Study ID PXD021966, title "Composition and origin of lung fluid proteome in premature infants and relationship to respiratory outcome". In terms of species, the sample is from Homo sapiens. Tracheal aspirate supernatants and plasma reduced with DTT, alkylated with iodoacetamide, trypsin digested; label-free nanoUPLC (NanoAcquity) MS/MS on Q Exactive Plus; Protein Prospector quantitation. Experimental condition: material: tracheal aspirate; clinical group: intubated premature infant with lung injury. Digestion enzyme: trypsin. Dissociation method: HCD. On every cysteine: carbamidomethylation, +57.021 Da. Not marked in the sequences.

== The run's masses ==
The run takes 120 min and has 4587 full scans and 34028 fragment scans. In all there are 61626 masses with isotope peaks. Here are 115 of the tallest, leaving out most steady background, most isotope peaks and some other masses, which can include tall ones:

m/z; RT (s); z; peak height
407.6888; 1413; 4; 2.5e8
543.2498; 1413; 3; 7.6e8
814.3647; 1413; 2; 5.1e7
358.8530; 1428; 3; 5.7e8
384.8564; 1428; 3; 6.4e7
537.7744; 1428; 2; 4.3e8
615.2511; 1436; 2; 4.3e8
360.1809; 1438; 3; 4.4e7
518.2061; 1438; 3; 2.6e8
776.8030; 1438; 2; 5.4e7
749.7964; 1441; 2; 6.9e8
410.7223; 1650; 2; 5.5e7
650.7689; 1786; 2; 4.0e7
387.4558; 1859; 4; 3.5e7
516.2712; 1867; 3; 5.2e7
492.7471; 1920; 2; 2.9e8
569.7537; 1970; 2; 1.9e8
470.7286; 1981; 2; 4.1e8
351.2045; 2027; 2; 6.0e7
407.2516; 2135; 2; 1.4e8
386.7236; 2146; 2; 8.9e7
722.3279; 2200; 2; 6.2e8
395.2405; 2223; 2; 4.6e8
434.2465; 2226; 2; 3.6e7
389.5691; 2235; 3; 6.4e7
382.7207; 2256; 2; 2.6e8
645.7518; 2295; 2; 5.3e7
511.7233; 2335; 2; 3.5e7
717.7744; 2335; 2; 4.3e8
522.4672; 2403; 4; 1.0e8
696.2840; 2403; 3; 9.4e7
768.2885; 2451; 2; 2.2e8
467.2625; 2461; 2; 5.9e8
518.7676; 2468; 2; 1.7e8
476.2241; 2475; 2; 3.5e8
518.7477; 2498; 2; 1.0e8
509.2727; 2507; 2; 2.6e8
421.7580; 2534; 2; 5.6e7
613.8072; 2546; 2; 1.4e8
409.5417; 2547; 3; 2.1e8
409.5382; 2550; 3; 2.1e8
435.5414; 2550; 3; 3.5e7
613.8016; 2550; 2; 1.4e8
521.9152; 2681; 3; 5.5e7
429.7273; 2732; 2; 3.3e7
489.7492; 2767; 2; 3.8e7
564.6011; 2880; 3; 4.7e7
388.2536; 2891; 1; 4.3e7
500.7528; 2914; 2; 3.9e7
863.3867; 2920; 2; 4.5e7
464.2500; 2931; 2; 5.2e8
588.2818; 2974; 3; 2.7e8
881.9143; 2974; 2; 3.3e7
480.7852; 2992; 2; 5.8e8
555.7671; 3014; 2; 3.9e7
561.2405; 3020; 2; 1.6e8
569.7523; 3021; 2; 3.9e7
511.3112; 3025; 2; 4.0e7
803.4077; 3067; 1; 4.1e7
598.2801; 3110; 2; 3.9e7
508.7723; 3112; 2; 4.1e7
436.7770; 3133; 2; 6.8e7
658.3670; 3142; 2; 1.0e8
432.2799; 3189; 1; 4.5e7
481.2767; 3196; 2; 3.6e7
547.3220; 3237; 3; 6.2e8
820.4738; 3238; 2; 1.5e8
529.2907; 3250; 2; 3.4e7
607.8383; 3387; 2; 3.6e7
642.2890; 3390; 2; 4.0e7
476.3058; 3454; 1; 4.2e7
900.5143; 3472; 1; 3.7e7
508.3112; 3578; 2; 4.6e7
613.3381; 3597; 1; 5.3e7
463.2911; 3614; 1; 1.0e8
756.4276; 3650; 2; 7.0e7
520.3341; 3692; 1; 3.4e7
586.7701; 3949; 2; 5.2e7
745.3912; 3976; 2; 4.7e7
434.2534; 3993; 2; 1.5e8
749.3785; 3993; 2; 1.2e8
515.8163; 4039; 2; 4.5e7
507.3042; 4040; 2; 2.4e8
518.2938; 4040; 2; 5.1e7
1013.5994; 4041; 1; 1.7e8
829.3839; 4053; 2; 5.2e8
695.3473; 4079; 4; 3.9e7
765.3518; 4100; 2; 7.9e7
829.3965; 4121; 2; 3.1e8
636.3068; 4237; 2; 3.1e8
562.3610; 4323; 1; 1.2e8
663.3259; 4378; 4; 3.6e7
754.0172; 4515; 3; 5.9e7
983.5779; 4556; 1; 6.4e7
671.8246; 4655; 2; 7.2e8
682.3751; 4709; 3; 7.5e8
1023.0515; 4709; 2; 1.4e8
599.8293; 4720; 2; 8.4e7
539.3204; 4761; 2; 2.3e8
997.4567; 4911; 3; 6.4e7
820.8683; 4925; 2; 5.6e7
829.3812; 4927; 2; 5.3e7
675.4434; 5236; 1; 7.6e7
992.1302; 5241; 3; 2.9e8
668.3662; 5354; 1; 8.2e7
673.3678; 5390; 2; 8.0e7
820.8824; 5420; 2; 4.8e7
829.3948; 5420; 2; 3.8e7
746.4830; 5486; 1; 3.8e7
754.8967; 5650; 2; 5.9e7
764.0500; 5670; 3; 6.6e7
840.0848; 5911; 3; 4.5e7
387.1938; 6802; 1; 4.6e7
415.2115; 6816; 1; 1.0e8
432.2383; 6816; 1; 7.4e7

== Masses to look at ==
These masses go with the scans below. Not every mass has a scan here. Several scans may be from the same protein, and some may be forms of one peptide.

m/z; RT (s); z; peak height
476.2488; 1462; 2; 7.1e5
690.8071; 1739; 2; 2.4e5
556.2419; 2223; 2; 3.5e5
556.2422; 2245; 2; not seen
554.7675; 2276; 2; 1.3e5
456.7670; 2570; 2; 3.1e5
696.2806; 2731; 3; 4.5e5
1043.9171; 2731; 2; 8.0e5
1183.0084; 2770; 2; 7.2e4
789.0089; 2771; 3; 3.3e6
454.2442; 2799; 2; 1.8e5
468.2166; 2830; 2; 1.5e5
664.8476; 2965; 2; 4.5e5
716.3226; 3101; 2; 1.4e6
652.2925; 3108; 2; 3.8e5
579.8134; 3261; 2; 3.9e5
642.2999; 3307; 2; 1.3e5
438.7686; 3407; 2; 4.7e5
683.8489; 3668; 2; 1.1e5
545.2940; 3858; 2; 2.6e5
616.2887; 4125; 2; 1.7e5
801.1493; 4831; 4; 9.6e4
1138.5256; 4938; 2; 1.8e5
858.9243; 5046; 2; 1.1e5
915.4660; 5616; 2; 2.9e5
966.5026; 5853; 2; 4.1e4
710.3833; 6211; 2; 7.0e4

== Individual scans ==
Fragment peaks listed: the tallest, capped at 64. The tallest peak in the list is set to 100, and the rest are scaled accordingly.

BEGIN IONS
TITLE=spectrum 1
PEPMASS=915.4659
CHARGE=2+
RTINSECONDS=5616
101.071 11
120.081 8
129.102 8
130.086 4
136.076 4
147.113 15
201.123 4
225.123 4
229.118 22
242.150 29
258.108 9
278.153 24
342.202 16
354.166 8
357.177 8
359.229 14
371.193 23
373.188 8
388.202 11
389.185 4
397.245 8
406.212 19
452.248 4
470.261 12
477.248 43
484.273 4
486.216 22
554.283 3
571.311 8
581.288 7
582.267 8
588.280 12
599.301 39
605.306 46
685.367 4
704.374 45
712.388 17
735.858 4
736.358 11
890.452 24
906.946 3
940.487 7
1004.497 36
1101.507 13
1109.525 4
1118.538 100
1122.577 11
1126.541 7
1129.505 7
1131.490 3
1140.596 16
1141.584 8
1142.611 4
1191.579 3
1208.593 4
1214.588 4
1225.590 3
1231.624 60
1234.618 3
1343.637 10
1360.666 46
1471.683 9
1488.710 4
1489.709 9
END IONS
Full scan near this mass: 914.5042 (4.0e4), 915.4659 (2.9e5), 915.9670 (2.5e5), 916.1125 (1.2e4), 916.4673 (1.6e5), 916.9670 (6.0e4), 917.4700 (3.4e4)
Matched peaks: 147.113 [y1], 278.153 [y2], 406.212 [y3], 477.248 [y4], 605.306 [y5], 704.374 [y6], 890.452 [y7], 1004.497 [y8], 1118.538 [y9], 1231.624 [y10], 1360.666 [y11], 229.118 [b2], 342.202 [b3], 470.261 [b4], 599.301 [b5], 712.388 [b6], 1126.541 [b9], 129.102 [y1-H2O], 130.086 [y1-NH3], 388.202 [y3-H2O], 389.185 [y3-NH3], 588.280 [y5-NH3], 1101.507 [y9-NH3], 1214.588 [y10-NH3], 1343.637 [y11-NH3], 735.858 [y12-H2O++], 736.358 [y12-NH3++], 452.248 [b4-H2O], 581.288 [b5-H2O], 1109.525 [b9-NH3], 1208.593 [b10-NH3], 201.123 [a2], 571.311 [a5], 906.946 [precursor-NH3++], 242.150 [int. LQ], 258.108 [int. QE], 357.177 [int. DLQ], 371.193 [int. LQE], 484.273 [int. LQEI], 486.216 [int. DLQE], 101.071 [Imm-Q]
Top hit: LDLQEINNWVQAQMK (99%)
Protein: Pigment epithelium-derived factor (SERPINF1, P36955)

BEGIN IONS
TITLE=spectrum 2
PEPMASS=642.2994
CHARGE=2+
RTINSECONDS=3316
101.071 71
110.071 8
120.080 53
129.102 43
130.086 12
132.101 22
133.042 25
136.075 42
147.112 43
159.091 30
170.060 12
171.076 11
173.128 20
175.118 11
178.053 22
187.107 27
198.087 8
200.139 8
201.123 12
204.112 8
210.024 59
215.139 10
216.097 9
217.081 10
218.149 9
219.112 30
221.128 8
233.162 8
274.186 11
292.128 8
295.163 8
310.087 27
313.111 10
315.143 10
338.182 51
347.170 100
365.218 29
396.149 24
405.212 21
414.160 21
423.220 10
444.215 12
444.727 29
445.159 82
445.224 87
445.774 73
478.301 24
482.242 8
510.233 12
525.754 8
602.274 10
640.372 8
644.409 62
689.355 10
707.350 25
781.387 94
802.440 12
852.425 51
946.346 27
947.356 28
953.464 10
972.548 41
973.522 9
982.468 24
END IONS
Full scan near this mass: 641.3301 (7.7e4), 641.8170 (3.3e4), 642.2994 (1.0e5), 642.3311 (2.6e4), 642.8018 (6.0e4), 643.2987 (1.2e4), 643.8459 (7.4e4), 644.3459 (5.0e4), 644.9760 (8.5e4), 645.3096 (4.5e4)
Matched peaks: 147.112 [y1], 218.149 [y2], 365.218 [y3], 478.301 [y4], 781.387 [y7], 852.425 [y8], 953.464 [y9], 217.081 [b2], 129.102 [y1-H2O], 130.086 [y1-NH3], 200.139 [y2-H2O], 201.123 [y2-NH3], 525.754 [y10-NH3++], 313.111 [b3-H2O], 414.160 [b4-H2O], 120.080 [Imm-F]
Top hit: ESNTAGMDIFAK (99%)
Protein: Chloride intracellular channel protein 4 (CLIC4, Q9Y696)

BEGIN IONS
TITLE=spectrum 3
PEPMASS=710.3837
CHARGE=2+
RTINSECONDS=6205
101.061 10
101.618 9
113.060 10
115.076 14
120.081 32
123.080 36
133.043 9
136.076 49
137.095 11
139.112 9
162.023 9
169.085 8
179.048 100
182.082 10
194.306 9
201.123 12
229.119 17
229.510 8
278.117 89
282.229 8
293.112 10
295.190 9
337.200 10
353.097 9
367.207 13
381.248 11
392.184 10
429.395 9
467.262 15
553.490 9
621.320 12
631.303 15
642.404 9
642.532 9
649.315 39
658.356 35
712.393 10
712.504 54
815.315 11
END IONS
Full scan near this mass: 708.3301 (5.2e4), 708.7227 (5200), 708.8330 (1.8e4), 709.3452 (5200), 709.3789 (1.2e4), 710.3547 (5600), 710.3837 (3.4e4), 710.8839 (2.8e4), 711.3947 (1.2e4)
Matched peaks: 179.048 [y1], 278.117 [y2], 658.356 [y6], 229.119 [b2], 392.184 [b3], 649.315 [b6], 631.303 [b6-H2O], 201.123 [a2], 621.320 [a6], 381.248 [int. LIGP], 133.043 [Imm-C(cam)], 136.076 [Imm-Y]
Top hit: DLYSGLIGPLIVC (99%)
Protein: Ceruloplasmin (CP, P00450)

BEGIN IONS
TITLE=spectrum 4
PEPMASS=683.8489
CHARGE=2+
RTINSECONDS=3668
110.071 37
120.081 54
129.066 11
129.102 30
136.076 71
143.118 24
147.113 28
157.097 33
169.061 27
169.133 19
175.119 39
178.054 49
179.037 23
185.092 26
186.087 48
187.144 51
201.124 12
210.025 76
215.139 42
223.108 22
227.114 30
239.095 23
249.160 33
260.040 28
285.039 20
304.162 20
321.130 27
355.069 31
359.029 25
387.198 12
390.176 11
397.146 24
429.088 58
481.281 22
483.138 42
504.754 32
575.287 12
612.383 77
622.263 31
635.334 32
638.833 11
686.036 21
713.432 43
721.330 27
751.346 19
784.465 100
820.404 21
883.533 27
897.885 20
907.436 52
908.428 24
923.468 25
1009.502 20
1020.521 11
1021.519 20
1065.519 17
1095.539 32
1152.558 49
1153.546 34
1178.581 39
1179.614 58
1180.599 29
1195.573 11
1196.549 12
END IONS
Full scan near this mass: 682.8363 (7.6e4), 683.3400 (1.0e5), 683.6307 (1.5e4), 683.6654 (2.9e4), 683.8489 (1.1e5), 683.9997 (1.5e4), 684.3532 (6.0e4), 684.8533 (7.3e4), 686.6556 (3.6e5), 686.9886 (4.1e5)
Matched peaks: 147.113 [y1], 635.334 [y5], 504.754 [y8++], 1065.519 [y9], 1152.558 [y10], 215.139 [b2], 129.102 [y1-H2O], 187.144 [a2], 120.081 [Imm-F], 136.076 [Imm-Y]
Top hit: ITSGPFEPDLYK (90%)
Protein: Proliferation-associated protein 2G4 (PA2G4, Q9UQ80)

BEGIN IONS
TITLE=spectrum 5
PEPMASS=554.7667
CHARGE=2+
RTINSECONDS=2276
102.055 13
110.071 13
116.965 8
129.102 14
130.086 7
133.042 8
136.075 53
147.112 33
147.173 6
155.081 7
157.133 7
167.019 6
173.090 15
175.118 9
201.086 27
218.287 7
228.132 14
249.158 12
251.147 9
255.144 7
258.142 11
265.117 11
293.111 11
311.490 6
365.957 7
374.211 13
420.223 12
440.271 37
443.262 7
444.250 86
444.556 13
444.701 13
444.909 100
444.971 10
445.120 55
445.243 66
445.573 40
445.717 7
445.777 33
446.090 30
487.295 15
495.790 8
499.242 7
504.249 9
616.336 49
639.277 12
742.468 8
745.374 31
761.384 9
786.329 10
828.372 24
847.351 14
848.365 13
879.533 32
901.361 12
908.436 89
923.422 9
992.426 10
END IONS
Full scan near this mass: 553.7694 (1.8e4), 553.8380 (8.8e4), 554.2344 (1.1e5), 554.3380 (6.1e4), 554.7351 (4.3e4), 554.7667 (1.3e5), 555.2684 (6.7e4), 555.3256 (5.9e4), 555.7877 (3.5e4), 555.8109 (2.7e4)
Matched peaks: -
Top hit: unknown

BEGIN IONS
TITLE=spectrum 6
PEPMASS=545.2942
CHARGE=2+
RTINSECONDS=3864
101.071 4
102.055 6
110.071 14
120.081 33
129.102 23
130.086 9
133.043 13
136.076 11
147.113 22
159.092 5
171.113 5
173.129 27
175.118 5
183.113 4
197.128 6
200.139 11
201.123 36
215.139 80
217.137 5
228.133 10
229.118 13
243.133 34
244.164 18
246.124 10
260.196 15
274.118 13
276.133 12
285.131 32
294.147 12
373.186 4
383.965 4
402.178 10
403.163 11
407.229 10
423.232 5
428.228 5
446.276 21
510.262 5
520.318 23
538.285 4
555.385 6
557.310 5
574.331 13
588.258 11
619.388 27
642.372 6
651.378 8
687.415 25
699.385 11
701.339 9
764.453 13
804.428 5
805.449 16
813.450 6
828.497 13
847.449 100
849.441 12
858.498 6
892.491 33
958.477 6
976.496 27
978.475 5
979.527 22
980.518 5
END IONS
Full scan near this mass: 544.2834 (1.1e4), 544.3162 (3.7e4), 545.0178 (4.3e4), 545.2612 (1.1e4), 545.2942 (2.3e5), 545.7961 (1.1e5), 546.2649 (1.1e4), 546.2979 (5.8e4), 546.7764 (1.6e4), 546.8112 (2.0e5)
Matched peaks: 147.113 [y1], 260.196 [y2], 446.276 [y3], 574.331 [y4], 687.415 [y5], 847.449 [y6], 976.496 [y7], 243.133 [b2], 403.163 [b3], 129.102 [y1-H2O], 130.086 [y1-NH3], 557.310 [y4-NH3], 958.477 [y7-H2O], 215.139 [a2], 402.178 [int. CLQ], 428.228 [int. LQW], 588.258 [int. CLQW], 101.071 [Imm-Q], 102.055 [Imm-E], 133.043 [Imm-C(cam)], 159.092 [Imm-W]
Top hit: LECLQWLK (99%)
Protein: Mucin-4 (MUC4, Q99102)

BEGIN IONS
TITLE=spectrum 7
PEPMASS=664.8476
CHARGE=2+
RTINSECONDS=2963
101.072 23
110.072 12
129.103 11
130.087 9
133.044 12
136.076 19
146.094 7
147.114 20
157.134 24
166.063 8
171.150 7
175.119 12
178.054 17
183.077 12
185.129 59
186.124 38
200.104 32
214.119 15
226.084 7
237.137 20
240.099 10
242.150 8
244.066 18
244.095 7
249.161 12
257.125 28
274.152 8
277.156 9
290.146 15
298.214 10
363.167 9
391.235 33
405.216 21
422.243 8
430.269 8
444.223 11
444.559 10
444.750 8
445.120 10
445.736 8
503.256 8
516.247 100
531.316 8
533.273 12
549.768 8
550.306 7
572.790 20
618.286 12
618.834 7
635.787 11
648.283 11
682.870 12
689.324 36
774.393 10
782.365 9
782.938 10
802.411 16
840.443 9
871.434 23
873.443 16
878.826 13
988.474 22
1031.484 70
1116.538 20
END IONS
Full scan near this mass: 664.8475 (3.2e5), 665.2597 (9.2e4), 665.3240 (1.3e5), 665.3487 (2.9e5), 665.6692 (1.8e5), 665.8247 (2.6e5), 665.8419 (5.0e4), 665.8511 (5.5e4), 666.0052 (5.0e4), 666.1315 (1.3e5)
Matched peaks: 147.114 [y1], 430.269 [y4], 531.316 [y5], 1031.484 [y9], 516.247 [y9++], 572.790 [y10++], 185.129 [b2], 298.214 [b3], 129.103 [y1-H2O], 130.087 [y1-NH3], 157.134 [a2], 101.072 [Imm-Q], 133.044 [Imm-C(cam)]
Top hit: AILPCQDTPSVK (99%)
Protein: Leukotriene A-4 hydrolase (LTA4H, P09960)
Likely interfering peptide: NVQDAIADAEQR, 2+, precursor 665.32. Ions: 175.119 [y1], 214.119 [b2], 503.256 [y4], 618.286 [y5], 689.324 [y6], 802.411 [y7], 873.443 [y8], 988.474 [y9], 1116.538 [y10]

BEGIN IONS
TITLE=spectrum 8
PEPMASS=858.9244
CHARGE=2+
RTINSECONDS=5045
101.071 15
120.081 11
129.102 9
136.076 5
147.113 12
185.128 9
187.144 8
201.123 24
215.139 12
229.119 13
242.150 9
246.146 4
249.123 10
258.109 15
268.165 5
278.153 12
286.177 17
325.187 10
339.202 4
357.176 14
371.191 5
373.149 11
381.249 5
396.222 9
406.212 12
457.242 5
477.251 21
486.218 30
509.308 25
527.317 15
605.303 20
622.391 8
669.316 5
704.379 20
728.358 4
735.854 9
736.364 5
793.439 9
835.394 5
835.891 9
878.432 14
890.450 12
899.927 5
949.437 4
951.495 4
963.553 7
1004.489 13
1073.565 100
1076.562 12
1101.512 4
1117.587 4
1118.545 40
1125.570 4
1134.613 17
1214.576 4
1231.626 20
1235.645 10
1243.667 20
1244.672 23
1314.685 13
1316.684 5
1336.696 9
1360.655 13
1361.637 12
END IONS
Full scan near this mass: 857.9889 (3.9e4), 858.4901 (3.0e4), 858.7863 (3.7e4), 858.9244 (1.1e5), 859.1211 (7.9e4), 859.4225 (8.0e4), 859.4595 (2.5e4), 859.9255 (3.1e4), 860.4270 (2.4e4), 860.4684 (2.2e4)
Compared with scan 1, this peptide measures about 113.08 Da lighter. The peaks in common include scan 1's y4, y5, y6, y7, y8, y9, y10 and y11. Shifted by that mass: that scan's b3 to 229.119 (b2 here), b4 to 357.176 (b3 here), b5 to 486.218 (b4 here).
Matched peaks: 147.113 [y1], 278.153 [y2], 406.212 [y3], 477.251 [y4], 605.303 [y5], 704.379 [y6], 890.450 [y7], 1004.489 [y8], 1118.545 [y9], 1231.626 [y10], 1360.655 [y11], 229.119 [b2], 357.176 [b3], 486.218 [b4], 129.102 [y1-H2O], 1101.512 [y9-NH3], 1214.576 [y10-NH3], 735.854 [y12-H2O++], 736.364 [y12-NH3++], 201.123 [a2], 371.191 [int. LQE], 101.071 [Imm-Q]
Top hit: DLQEINNWVQAQMK (99%)
Protein: Pigment epithelium-derived factor (SERPINF1, P36955)

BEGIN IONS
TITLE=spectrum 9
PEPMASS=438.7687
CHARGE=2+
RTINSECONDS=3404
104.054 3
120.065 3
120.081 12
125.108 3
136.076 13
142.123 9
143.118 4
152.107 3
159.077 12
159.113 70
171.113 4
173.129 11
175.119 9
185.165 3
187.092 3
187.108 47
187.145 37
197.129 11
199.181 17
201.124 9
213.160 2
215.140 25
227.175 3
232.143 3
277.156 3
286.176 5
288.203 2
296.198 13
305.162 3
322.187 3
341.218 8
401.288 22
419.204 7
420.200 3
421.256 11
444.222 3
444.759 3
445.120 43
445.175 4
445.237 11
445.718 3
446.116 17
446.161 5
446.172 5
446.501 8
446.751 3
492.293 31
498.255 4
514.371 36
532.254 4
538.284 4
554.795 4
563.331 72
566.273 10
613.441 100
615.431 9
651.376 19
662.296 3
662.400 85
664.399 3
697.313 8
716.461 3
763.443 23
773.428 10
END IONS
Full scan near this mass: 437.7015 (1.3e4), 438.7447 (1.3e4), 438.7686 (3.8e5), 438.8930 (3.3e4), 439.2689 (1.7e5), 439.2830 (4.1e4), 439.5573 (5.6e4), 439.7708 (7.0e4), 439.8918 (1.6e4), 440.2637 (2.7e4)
Matched peaks: 175.119 [y1], 322.187 [y2], 421.256 [y3], 492.293 [y4], 563.331 [y5], 662.400 [y6], 763.443 [y7], 215.140 [b2], 305.162 [y2-NH3], 197.129 [b2-H2O], 296.198 [b3-H2O], 187.145 [a2], 341.218 [int. VAAV], 120.081 [Imm-F]
Top hit: LTVAAVFR (99%)
Protein: Tubulin beta chain (TUBB, P07437) (or a close relative)

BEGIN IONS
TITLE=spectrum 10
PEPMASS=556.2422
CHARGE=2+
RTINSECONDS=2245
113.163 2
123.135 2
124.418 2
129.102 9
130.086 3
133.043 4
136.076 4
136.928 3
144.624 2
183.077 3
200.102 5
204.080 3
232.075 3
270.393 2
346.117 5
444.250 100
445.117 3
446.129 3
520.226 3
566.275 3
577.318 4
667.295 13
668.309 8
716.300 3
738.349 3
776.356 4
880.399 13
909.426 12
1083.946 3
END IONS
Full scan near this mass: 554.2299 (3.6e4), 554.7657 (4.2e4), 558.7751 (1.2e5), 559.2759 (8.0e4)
Matched peaks: 520.226 [y5], 667.295 [y6], 880.399 [y8], 232.075 [b2], 346.117 [b3], 133.043 [a1], 204.080 [a2]
Top hit: CANVFCGAGR (80%)
Protein: Follistatin-related protein 1 (FSTL1, Q12841), if the peptide is right

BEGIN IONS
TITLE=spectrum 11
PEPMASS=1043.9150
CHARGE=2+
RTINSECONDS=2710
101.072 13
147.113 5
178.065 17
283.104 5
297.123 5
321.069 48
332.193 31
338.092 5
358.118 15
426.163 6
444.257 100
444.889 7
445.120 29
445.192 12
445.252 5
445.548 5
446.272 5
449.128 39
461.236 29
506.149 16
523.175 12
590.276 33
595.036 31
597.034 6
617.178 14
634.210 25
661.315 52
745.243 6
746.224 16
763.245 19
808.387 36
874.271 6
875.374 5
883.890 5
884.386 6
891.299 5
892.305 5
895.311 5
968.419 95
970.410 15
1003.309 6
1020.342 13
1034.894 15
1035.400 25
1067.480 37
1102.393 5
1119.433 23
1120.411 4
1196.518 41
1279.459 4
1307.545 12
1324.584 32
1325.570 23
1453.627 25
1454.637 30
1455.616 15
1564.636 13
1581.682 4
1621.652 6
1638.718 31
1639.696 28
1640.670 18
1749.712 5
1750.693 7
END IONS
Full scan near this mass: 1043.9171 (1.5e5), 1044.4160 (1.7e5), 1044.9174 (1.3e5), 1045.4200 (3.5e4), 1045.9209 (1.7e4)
Matched peaks: 147.113 [y1], 332.193 [y3], 461.236 [y4], 590.276 [y5], 661.315 [y6], 808.387 [y7], 968.419 [y8], 1067.480 [y9], 1196.518 [y10], 1324.584 [y11], 1453.627 [y12], 1581.682 [y13], 1638.718 [y14], 883.890 [y15++], 321.069 [b2], 449.128 [b3], 506.149 [b4], 634.210 [b5], 763.245 [b6], 891.299 [b7], 1020.342 [b8], 1119.433 [b9], 1279.459 [b10], 1307.545 [y11-NH3], 1564.636 [y13-NH3], 1621.652 [y14-NH3], 1749.712 [y15-NH3], 875.374 [y15-NH3++], 617.178 [b5-NH3], 745.243 [b6-H2O], 746.224 [b6-NH3], 874.271 [b7-NH3], 1003.309 [b8-NH3], 1102.393 [b9-NH3], 1034.894 [precursor-H2O++], 1035.400 [precursor-NH3++], 101.072 [Imm-Q], 884.386 [y15++ 13C], 892.305 [b7 13C], 1454.637 [y12 13C]
Top hit: CCQGQEQEVCFAEEGQK (99%)
Protein: Alpha-fetoprotein (AFP, P02771)

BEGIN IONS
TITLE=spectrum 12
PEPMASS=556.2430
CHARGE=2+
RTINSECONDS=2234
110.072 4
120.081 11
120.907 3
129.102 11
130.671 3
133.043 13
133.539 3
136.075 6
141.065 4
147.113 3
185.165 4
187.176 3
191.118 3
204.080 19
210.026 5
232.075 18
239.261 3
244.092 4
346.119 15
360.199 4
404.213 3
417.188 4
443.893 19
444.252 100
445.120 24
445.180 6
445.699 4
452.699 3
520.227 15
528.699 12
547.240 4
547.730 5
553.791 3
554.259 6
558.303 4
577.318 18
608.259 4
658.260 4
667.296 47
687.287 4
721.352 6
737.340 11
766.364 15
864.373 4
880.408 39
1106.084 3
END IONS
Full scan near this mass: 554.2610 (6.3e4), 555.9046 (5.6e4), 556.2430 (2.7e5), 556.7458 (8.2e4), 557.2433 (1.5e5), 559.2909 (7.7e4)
Matched peaks: 360.199 [y4], 520.227 [y5], 667.296 [y6], 766.364 [y7], 880.408 [y8], 232.075 [b2], 346.119 [b3], 133.043 [a1], 204.080 [a2], 547.240 [precursor-H2O++], 547.730 [precursor-NH3++], 120.081 [Imm-F]
Top hit: CANVFCGAGR (99%)
Protein: Follistatin-related protein 1 (FSTL1, Q12841)

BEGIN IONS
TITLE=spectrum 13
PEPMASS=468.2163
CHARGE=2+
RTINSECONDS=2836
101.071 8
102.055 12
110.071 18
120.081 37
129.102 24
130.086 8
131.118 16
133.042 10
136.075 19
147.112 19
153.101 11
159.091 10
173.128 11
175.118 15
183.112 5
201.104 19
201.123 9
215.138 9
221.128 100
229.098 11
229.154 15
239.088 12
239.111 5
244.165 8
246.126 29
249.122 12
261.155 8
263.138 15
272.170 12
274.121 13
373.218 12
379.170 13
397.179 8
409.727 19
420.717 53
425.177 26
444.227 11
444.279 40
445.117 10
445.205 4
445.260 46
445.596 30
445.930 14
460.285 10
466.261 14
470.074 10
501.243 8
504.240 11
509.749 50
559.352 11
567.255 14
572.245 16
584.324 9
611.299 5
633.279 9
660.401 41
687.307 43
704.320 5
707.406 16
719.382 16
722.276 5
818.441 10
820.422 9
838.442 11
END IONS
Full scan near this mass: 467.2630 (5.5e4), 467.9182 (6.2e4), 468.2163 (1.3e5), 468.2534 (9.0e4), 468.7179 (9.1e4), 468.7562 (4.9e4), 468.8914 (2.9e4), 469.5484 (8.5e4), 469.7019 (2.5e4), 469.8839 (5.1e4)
Matched peaks: -
Top hit: unidentified

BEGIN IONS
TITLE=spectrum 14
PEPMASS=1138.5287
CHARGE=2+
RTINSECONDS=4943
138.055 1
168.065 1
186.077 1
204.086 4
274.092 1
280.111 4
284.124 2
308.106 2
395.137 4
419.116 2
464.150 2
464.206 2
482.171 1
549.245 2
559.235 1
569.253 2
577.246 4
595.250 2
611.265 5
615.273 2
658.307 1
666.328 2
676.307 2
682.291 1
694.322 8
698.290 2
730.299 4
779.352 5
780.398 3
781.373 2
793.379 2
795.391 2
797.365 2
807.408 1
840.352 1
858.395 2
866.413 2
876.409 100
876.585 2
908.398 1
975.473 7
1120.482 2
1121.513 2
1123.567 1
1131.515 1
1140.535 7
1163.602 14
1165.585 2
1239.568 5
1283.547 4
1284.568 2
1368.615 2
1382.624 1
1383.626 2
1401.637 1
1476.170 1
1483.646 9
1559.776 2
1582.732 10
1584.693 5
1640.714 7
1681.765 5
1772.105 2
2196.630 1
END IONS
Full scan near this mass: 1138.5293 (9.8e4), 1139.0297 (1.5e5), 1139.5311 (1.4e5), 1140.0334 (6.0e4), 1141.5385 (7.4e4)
Matched peaks: 464.206 [y4], 611.265 [y5], 682.291 [y6], 779.352 [y7], 876.409 [y8], 975.473 [y9], 1239.568 [y11], 1368.615 [y12], 1483.646 [y13], 1582.732 [y14], 1681.765 [y15], 308.106 [b2], 395.137 [b3], 482.171 [b4], 595.250 [b5], 694.322 [b6], 793.379 [b7], 908.398 [b8], 858.395 [y8-H2O], 1121.513 [y10-NH3], 464.150 [b4-H2O], 577.246 [b5-H2O], 676.307 [b6-H2O], 1120.482 [b10-H2O], 1283.547 [b11-H2O], 1382.624 [b12-H2O], 280.111 [a2], 666.328 [a6], 615.273 [int. PPAFSD], 1383.626 [b12-H2O 13C]
Top hit: CFSSLVVDETYVPPAFSDDK (99%)
Protein: Alpha-fetoprotein (AFP, P02771)

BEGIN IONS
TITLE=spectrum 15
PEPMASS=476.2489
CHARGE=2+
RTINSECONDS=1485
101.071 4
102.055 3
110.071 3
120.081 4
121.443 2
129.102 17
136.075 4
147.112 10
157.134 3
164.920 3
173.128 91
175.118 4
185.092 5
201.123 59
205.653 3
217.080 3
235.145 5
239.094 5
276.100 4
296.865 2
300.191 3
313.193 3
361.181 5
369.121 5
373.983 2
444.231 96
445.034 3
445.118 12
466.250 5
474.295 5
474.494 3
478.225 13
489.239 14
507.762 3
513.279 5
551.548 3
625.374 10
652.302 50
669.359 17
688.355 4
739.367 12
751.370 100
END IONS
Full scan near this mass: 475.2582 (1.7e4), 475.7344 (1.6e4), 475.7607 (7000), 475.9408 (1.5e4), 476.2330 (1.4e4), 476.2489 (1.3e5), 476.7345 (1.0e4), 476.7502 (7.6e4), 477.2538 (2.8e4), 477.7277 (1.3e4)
Matched peaks: 175.118 [y1], 361.181 [y3], 489.239 [y4], 652.302 [y5], 751.370 [y6], 201.123 [b2], 300.191 [b3], 173.128 [a2], 101.071 [Imm-Q], 102.055 [Imm-E], 136.075 [Imm-Y]
Top hit: TVVYQGER (98%)
Protein: Beta-2-glycoprotein 1 (APOH, P02749)

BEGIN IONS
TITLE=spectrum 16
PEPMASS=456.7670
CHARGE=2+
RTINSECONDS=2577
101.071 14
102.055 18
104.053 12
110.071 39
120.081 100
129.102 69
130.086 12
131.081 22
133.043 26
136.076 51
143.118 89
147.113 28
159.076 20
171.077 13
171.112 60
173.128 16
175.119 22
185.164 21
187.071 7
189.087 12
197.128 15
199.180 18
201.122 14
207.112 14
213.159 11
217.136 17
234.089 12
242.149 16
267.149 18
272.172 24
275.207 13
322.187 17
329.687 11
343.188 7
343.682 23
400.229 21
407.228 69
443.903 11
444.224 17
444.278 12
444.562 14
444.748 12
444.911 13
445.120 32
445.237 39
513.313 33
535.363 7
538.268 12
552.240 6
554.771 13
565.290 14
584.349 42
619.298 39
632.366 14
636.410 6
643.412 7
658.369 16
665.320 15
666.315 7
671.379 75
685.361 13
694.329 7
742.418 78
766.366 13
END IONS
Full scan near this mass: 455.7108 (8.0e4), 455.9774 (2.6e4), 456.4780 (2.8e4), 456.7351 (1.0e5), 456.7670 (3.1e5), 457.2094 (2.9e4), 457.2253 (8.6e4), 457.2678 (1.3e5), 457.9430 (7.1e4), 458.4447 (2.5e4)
Matched peaks: 175.119 [y1], 272.172 [y2], 400.229 [y3], 584.349 [y5], 671.379 [y6], 742.418 [y7], 171.112 [b2], 242.149 [b3], 143.118 [a2], 101.071 [Imm-Q]
Top hit: GLASALQPR (99%)
Protein: Mucin-4 (MUC4, Q99102)

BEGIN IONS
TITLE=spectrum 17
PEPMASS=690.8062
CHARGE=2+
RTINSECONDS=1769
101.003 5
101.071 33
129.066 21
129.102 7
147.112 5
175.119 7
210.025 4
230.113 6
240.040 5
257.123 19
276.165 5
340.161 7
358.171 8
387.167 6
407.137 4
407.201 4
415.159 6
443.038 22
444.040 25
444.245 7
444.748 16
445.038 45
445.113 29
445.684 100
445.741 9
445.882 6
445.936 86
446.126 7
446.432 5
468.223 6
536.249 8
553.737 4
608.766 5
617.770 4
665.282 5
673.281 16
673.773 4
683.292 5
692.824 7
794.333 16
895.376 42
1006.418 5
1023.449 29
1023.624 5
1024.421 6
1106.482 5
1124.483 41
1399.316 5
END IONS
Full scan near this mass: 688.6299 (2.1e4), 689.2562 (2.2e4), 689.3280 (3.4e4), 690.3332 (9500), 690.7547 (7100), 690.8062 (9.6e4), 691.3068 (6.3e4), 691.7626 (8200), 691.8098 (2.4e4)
Matched peaks: 175.119 [y1], 276.165 [y2], 407.201 [y3], 536.249 [y4], 665.282 [y5], 794.333 [y6], 895.376 [y7], 1023.449 [y8], 1124.483 [y9], 129.066 [b2], 257.123 [b3], 358.171 [b4], 1006.418 [y8-NH3], 1106.482 [y9-H2O], 553.737 [y9-H2O++], 617.770 [y10-H2O++], 340.161 [b4-H2O], 468.223 [b5-H2O], 101.071 [a2]
Top hit: GAQTQTEEEMTR (99%)
Protein: Follistatin-related protein 1 (FSTL1, Q12841)

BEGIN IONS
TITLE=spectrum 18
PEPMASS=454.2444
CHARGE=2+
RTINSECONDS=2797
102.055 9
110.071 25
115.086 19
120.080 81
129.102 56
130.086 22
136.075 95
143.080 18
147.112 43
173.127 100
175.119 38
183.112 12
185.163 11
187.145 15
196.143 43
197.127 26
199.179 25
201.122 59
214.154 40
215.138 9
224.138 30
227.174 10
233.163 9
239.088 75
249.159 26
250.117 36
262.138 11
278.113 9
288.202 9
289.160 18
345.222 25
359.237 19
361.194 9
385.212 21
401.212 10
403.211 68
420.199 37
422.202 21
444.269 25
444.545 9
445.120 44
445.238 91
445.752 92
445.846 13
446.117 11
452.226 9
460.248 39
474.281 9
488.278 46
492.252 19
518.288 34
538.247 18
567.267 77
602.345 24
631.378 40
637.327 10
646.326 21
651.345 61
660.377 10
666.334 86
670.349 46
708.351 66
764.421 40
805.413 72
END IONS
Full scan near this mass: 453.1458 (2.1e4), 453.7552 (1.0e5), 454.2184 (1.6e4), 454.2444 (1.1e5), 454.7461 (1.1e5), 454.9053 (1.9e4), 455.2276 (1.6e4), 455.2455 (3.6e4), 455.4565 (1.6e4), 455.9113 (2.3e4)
Matched peaks: 175.119 [y1], 289.160 [y2], 420.199 [y3], 567.267 [y4], 666.334 [y5], 488.278 [b4], 224.138 [b2-H2O], 214.154 [a2], 445.238 [precursor-H2O++], 120.080 [Imm-F]
Top hit: QIVFMNR (98%)
Protein: Complement C4-B (C4B, P0C0L5) (or a close relative)

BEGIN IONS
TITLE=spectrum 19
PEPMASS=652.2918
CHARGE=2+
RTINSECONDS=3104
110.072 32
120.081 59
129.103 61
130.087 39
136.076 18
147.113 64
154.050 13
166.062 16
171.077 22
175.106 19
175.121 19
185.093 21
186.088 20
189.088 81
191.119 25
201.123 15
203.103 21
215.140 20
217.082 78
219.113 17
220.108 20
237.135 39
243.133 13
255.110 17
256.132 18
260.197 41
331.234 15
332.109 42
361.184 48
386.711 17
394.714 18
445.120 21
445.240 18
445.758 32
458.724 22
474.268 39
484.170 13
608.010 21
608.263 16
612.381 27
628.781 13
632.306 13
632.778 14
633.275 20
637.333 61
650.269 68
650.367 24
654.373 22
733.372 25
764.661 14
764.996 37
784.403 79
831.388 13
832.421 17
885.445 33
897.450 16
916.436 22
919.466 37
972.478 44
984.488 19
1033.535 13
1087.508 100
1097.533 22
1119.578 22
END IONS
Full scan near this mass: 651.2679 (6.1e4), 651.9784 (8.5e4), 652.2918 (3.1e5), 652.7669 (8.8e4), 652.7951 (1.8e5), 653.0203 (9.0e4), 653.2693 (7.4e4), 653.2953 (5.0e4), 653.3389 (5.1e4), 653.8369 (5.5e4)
Matched peaks: 175.121 [y1], 361.184 [y3], 474.268 [y4], 637.333 [y5], 784.403 [y6], 885.445 [y7], 972.478 [y8], 1087.508 [y9], 217.082 [b2], 332.109 [b3], 189.088 [a2], 120.081 [Imm-F], 136.076 [Imm-Y]
Top hit: SEDSTFYLGER (99%)
Protein: Ceruloplasmin (CP, P00450)

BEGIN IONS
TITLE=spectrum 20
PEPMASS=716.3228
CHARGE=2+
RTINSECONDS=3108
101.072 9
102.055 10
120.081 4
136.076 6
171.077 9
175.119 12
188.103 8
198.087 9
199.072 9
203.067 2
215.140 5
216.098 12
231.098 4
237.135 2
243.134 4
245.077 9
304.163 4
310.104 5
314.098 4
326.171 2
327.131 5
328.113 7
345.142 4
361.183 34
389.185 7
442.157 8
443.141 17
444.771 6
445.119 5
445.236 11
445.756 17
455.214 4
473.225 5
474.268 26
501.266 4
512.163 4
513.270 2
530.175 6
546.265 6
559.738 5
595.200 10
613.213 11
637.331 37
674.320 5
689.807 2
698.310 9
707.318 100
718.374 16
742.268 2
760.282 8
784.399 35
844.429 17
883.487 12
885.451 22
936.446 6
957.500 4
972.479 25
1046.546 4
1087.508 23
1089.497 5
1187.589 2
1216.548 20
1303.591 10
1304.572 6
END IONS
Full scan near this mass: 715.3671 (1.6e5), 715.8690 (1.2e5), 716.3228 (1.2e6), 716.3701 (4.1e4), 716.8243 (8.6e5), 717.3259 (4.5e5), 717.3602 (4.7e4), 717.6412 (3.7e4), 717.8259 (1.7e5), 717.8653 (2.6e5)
Relative to scan 19, the neutral mass is about 128.06 Da heavier. Shared peaks include that scan's y1, y3, y4, y5, y6, y7, y8 and y9. Shifted by that mass: that scan's b2 to 345.142 (b3 here).
Matched peaks: 175.119 [y1], 304.163 [y2], 361.183 [y3], 474.268 [y4], 637.331 [y5], 784.399 [y6], 885.451 [y7], 972.479 [y8], 1087.508 [y9], 1216.548 [y10], 1303.591 [y11], 216.098 [b2], 345.142 [b3], 198.087 [b2-H2O], 199.072 [b2-NH3], 327.131 [b3-H2O], 328.113 [b3-NH3], 442.157 [b4-H2O], 443.141 [b4-NH3], 530.175 [b5-NH3], 101.072 [a1], 188.103 [a2], 707.318 [precursor-H2O++], 203.067 [int. DS], 245.077 [int. ED], 102.055 [Imm-E], 120.081 [Imm-F], 136.076 [Imm-Y]
Top hit: QSEDSTFYLGER (99%)
Protein: Ceruloplasmin (CP, P00450)

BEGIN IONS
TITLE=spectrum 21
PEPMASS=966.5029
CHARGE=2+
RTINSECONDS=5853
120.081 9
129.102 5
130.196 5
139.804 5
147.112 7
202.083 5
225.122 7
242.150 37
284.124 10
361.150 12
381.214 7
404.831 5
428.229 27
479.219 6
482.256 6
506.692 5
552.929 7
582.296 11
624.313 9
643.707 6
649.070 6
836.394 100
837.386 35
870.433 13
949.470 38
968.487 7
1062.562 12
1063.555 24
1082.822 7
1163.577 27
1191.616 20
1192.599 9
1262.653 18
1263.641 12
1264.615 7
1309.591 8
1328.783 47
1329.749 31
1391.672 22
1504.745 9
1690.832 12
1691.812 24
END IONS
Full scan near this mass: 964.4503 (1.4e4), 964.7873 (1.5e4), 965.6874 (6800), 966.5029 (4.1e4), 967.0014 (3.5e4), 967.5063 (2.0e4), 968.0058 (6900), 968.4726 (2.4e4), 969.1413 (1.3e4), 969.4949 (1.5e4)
Matched peaks: 147.112 [y1], 381.214 [y3], 624.313 [y5], 836.394 [y7], 949.470 [y8], 1062.562 [y9], 1191.616 [y10], 1262.653 [y11], 1391.672 [y12], 1504.745 [y13], 1690.832 [y14], 242.150 [b2], 428.229 [b3], 870.433 [b7], 129.102 [y1-H2O], 225.122 [b2-NH3], 120.081 [Imm-F]
Top hit: IQWLEAEIIPDGWFSK (99%)
Protein: Follistatin-related protein 1 (FSTL1, Q12841)

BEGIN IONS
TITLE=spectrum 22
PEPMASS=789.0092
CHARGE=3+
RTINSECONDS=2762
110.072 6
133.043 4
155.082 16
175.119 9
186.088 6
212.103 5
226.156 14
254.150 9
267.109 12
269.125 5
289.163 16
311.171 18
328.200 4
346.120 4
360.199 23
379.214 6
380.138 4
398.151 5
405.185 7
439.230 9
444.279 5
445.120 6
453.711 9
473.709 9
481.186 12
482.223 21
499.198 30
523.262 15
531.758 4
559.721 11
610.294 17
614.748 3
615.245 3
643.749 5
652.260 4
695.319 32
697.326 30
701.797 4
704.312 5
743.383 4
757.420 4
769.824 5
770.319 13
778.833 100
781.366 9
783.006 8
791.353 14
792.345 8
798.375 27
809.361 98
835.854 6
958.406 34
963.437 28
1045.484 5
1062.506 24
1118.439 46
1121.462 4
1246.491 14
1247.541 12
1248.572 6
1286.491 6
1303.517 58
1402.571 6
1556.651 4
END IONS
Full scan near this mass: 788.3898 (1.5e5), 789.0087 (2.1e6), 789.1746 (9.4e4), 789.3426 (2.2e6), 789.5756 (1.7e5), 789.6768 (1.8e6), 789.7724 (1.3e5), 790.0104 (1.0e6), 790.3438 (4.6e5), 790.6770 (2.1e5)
Matched peaks: 175.119 [y1], 289.163 [y2], 360.199 [y3], 523.262 [y4], 610.294 [y5], 697.326 [y6], 798.375 [y7], 958.406 [y8], 1118.439 [y9], 559.721 [y9++], 1246.491 [y10], 1303.517 [y11], 652.260 [y11++], 701.797 [y12++], 1556.651 [y14], 778.833 [y14++], 835.854 [y15++], 267.109 [b2], 398.151 [b3], 499.198 [b4], 695.319 [b6], 809.361 [b7], 405.185 [b7++], 453.711 [b8++], 963.437 [b9], 482.223 [b9++], 1062.506 [b10], 531.758 [b10++], 704.312 [b13++], 614.748 [y10-H2O++], 1286.491 [y11-NH3], 643.749 [y11-NH3++], 769.824 [y14-H2O++], 770.319 [y14-NH3++], 380.138 [b3-H2O], 481.186 [b4-H2O], 791.353 [b7-H2O], 473.709 [b9-NH3++], 1045.484 [b10-NH3], 781.366 [a7], 783.006 [precursor-H2O+++], 155.082 [int. PG], 186.088 [int. GQ], 212.103 [int. NP], 254.150 [int. PGV], 269.125 [int. NPG], 311.171 [int. PVN], 346.120 [int. GQC], 439.230 [int. PGVGQ], 110.072 [Imm-H], 133.043 [Imm-C(cam)], 615.245 [y10-H2O++ 13C]
Top hit: HEMTPVNPGVGQCCTSSYANR (99%)
Protein: Alpha-fetoprotein (AFP, P02771)

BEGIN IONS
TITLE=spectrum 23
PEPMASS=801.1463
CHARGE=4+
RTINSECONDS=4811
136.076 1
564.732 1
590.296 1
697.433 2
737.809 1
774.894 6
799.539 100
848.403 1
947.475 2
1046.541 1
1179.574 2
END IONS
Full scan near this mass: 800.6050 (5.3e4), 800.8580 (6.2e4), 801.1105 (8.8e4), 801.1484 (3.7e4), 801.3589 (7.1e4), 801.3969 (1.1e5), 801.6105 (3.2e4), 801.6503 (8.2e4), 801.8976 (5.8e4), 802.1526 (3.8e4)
Matched peaks: 774.894 [y13++], 848.403 [b7], 947.475 [b8], 1046.541 [b9], 136.076 [Imm-Y]
Top hit: RPCFSSLVVDETYVPPAFSDDKFIFHK (60%)
Protein: Alpha-fetoprotein (AFP, P02771), if the peptide is right

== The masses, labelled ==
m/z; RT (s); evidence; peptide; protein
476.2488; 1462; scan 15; TVVYQGER; APOH
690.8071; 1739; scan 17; GAQTQTEEEMTR; FSTL1
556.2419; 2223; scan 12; CANVFCGAGR; FSTL1
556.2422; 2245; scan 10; CANVFCGAGR (uncertain); FSTL1, if the peptide is right
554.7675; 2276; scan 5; no label; -
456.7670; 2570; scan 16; GLASALQPR; MUC4
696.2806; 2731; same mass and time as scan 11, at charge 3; CCQGQEQEVCFAEEGQK; AFP
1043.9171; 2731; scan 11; CCQGQEQEVCFAEEGQK; AFP
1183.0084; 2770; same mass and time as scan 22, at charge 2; HEMTPVNPGVGQCCTSSYANR; AFP
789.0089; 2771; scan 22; HEMTPVNPGVGQCCTSSYANR; AFP
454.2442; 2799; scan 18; QIVFMNR; C4B (or a close relative)
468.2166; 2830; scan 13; no label; -
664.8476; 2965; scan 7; AILPCQDTPSVK; LTA4H
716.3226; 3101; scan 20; QSEDSTFYLGER; CP
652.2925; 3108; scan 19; SEDSTFYLGER; CP
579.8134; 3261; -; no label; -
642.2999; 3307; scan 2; ESNTAGMDIFAK; CLIC4
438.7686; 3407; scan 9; LTVAAVFR; TUBB (or a close relative)
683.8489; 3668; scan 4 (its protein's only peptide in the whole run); ITSGPFEPDLYK; PA2G4 (rests on one peptide)
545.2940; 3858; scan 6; LECLQWLK; MUC4
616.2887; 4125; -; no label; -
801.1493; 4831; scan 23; RPCFSSLVVDETYVPPAFSDDKFIFHK (uncertain); AFP, if the peptide is right
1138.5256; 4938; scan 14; CFSSLVVDETYVPPAFSDDK; AFP
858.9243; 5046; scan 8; DLQEINNWVQAQMK; SERPINF1
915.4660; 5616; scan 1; LDLQEINNWVQAQMK; SERPINF1
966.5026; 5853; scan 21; IQWLEAEIIPDGWFSK; FSTL1
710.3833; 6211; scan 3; DLYSGLIGPLIVC; CP

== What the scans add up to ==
- Scans 1 and 8: 2 peptides of Pigment epithelium-derived factor (SERPINF1, P36955). These scans cover residues 175-189 of its 418 residues.
- Scans 3, 19 and 20: 3 peptides of Ceruloplasmin (CP, P00450). These scans cover residues 721-732 and 888-900 of its 1065 residues.
- Scans 6 and 16: 2 peptides of Mucin-4 (MUC4, Q99102). These scans cover residues 4559-4566 and 5022-5030 of its 5412 residues.
- Scans 11, 14 and 22: 3 peptides of Alpha-fetoprotein (AFP, P02771). These scans cover residues 488-508, 511-530 and 582-598 of its 609 residues. Scan 23 may belong here too.
- Scans 12, 17 and 21: 3 peptides of Follistatin-related protein 1 (FSTL1, Q12841). These scans cover residues 31-40, 126-141 and 274-285 of its 308 residues. Scan 10 may belong here too.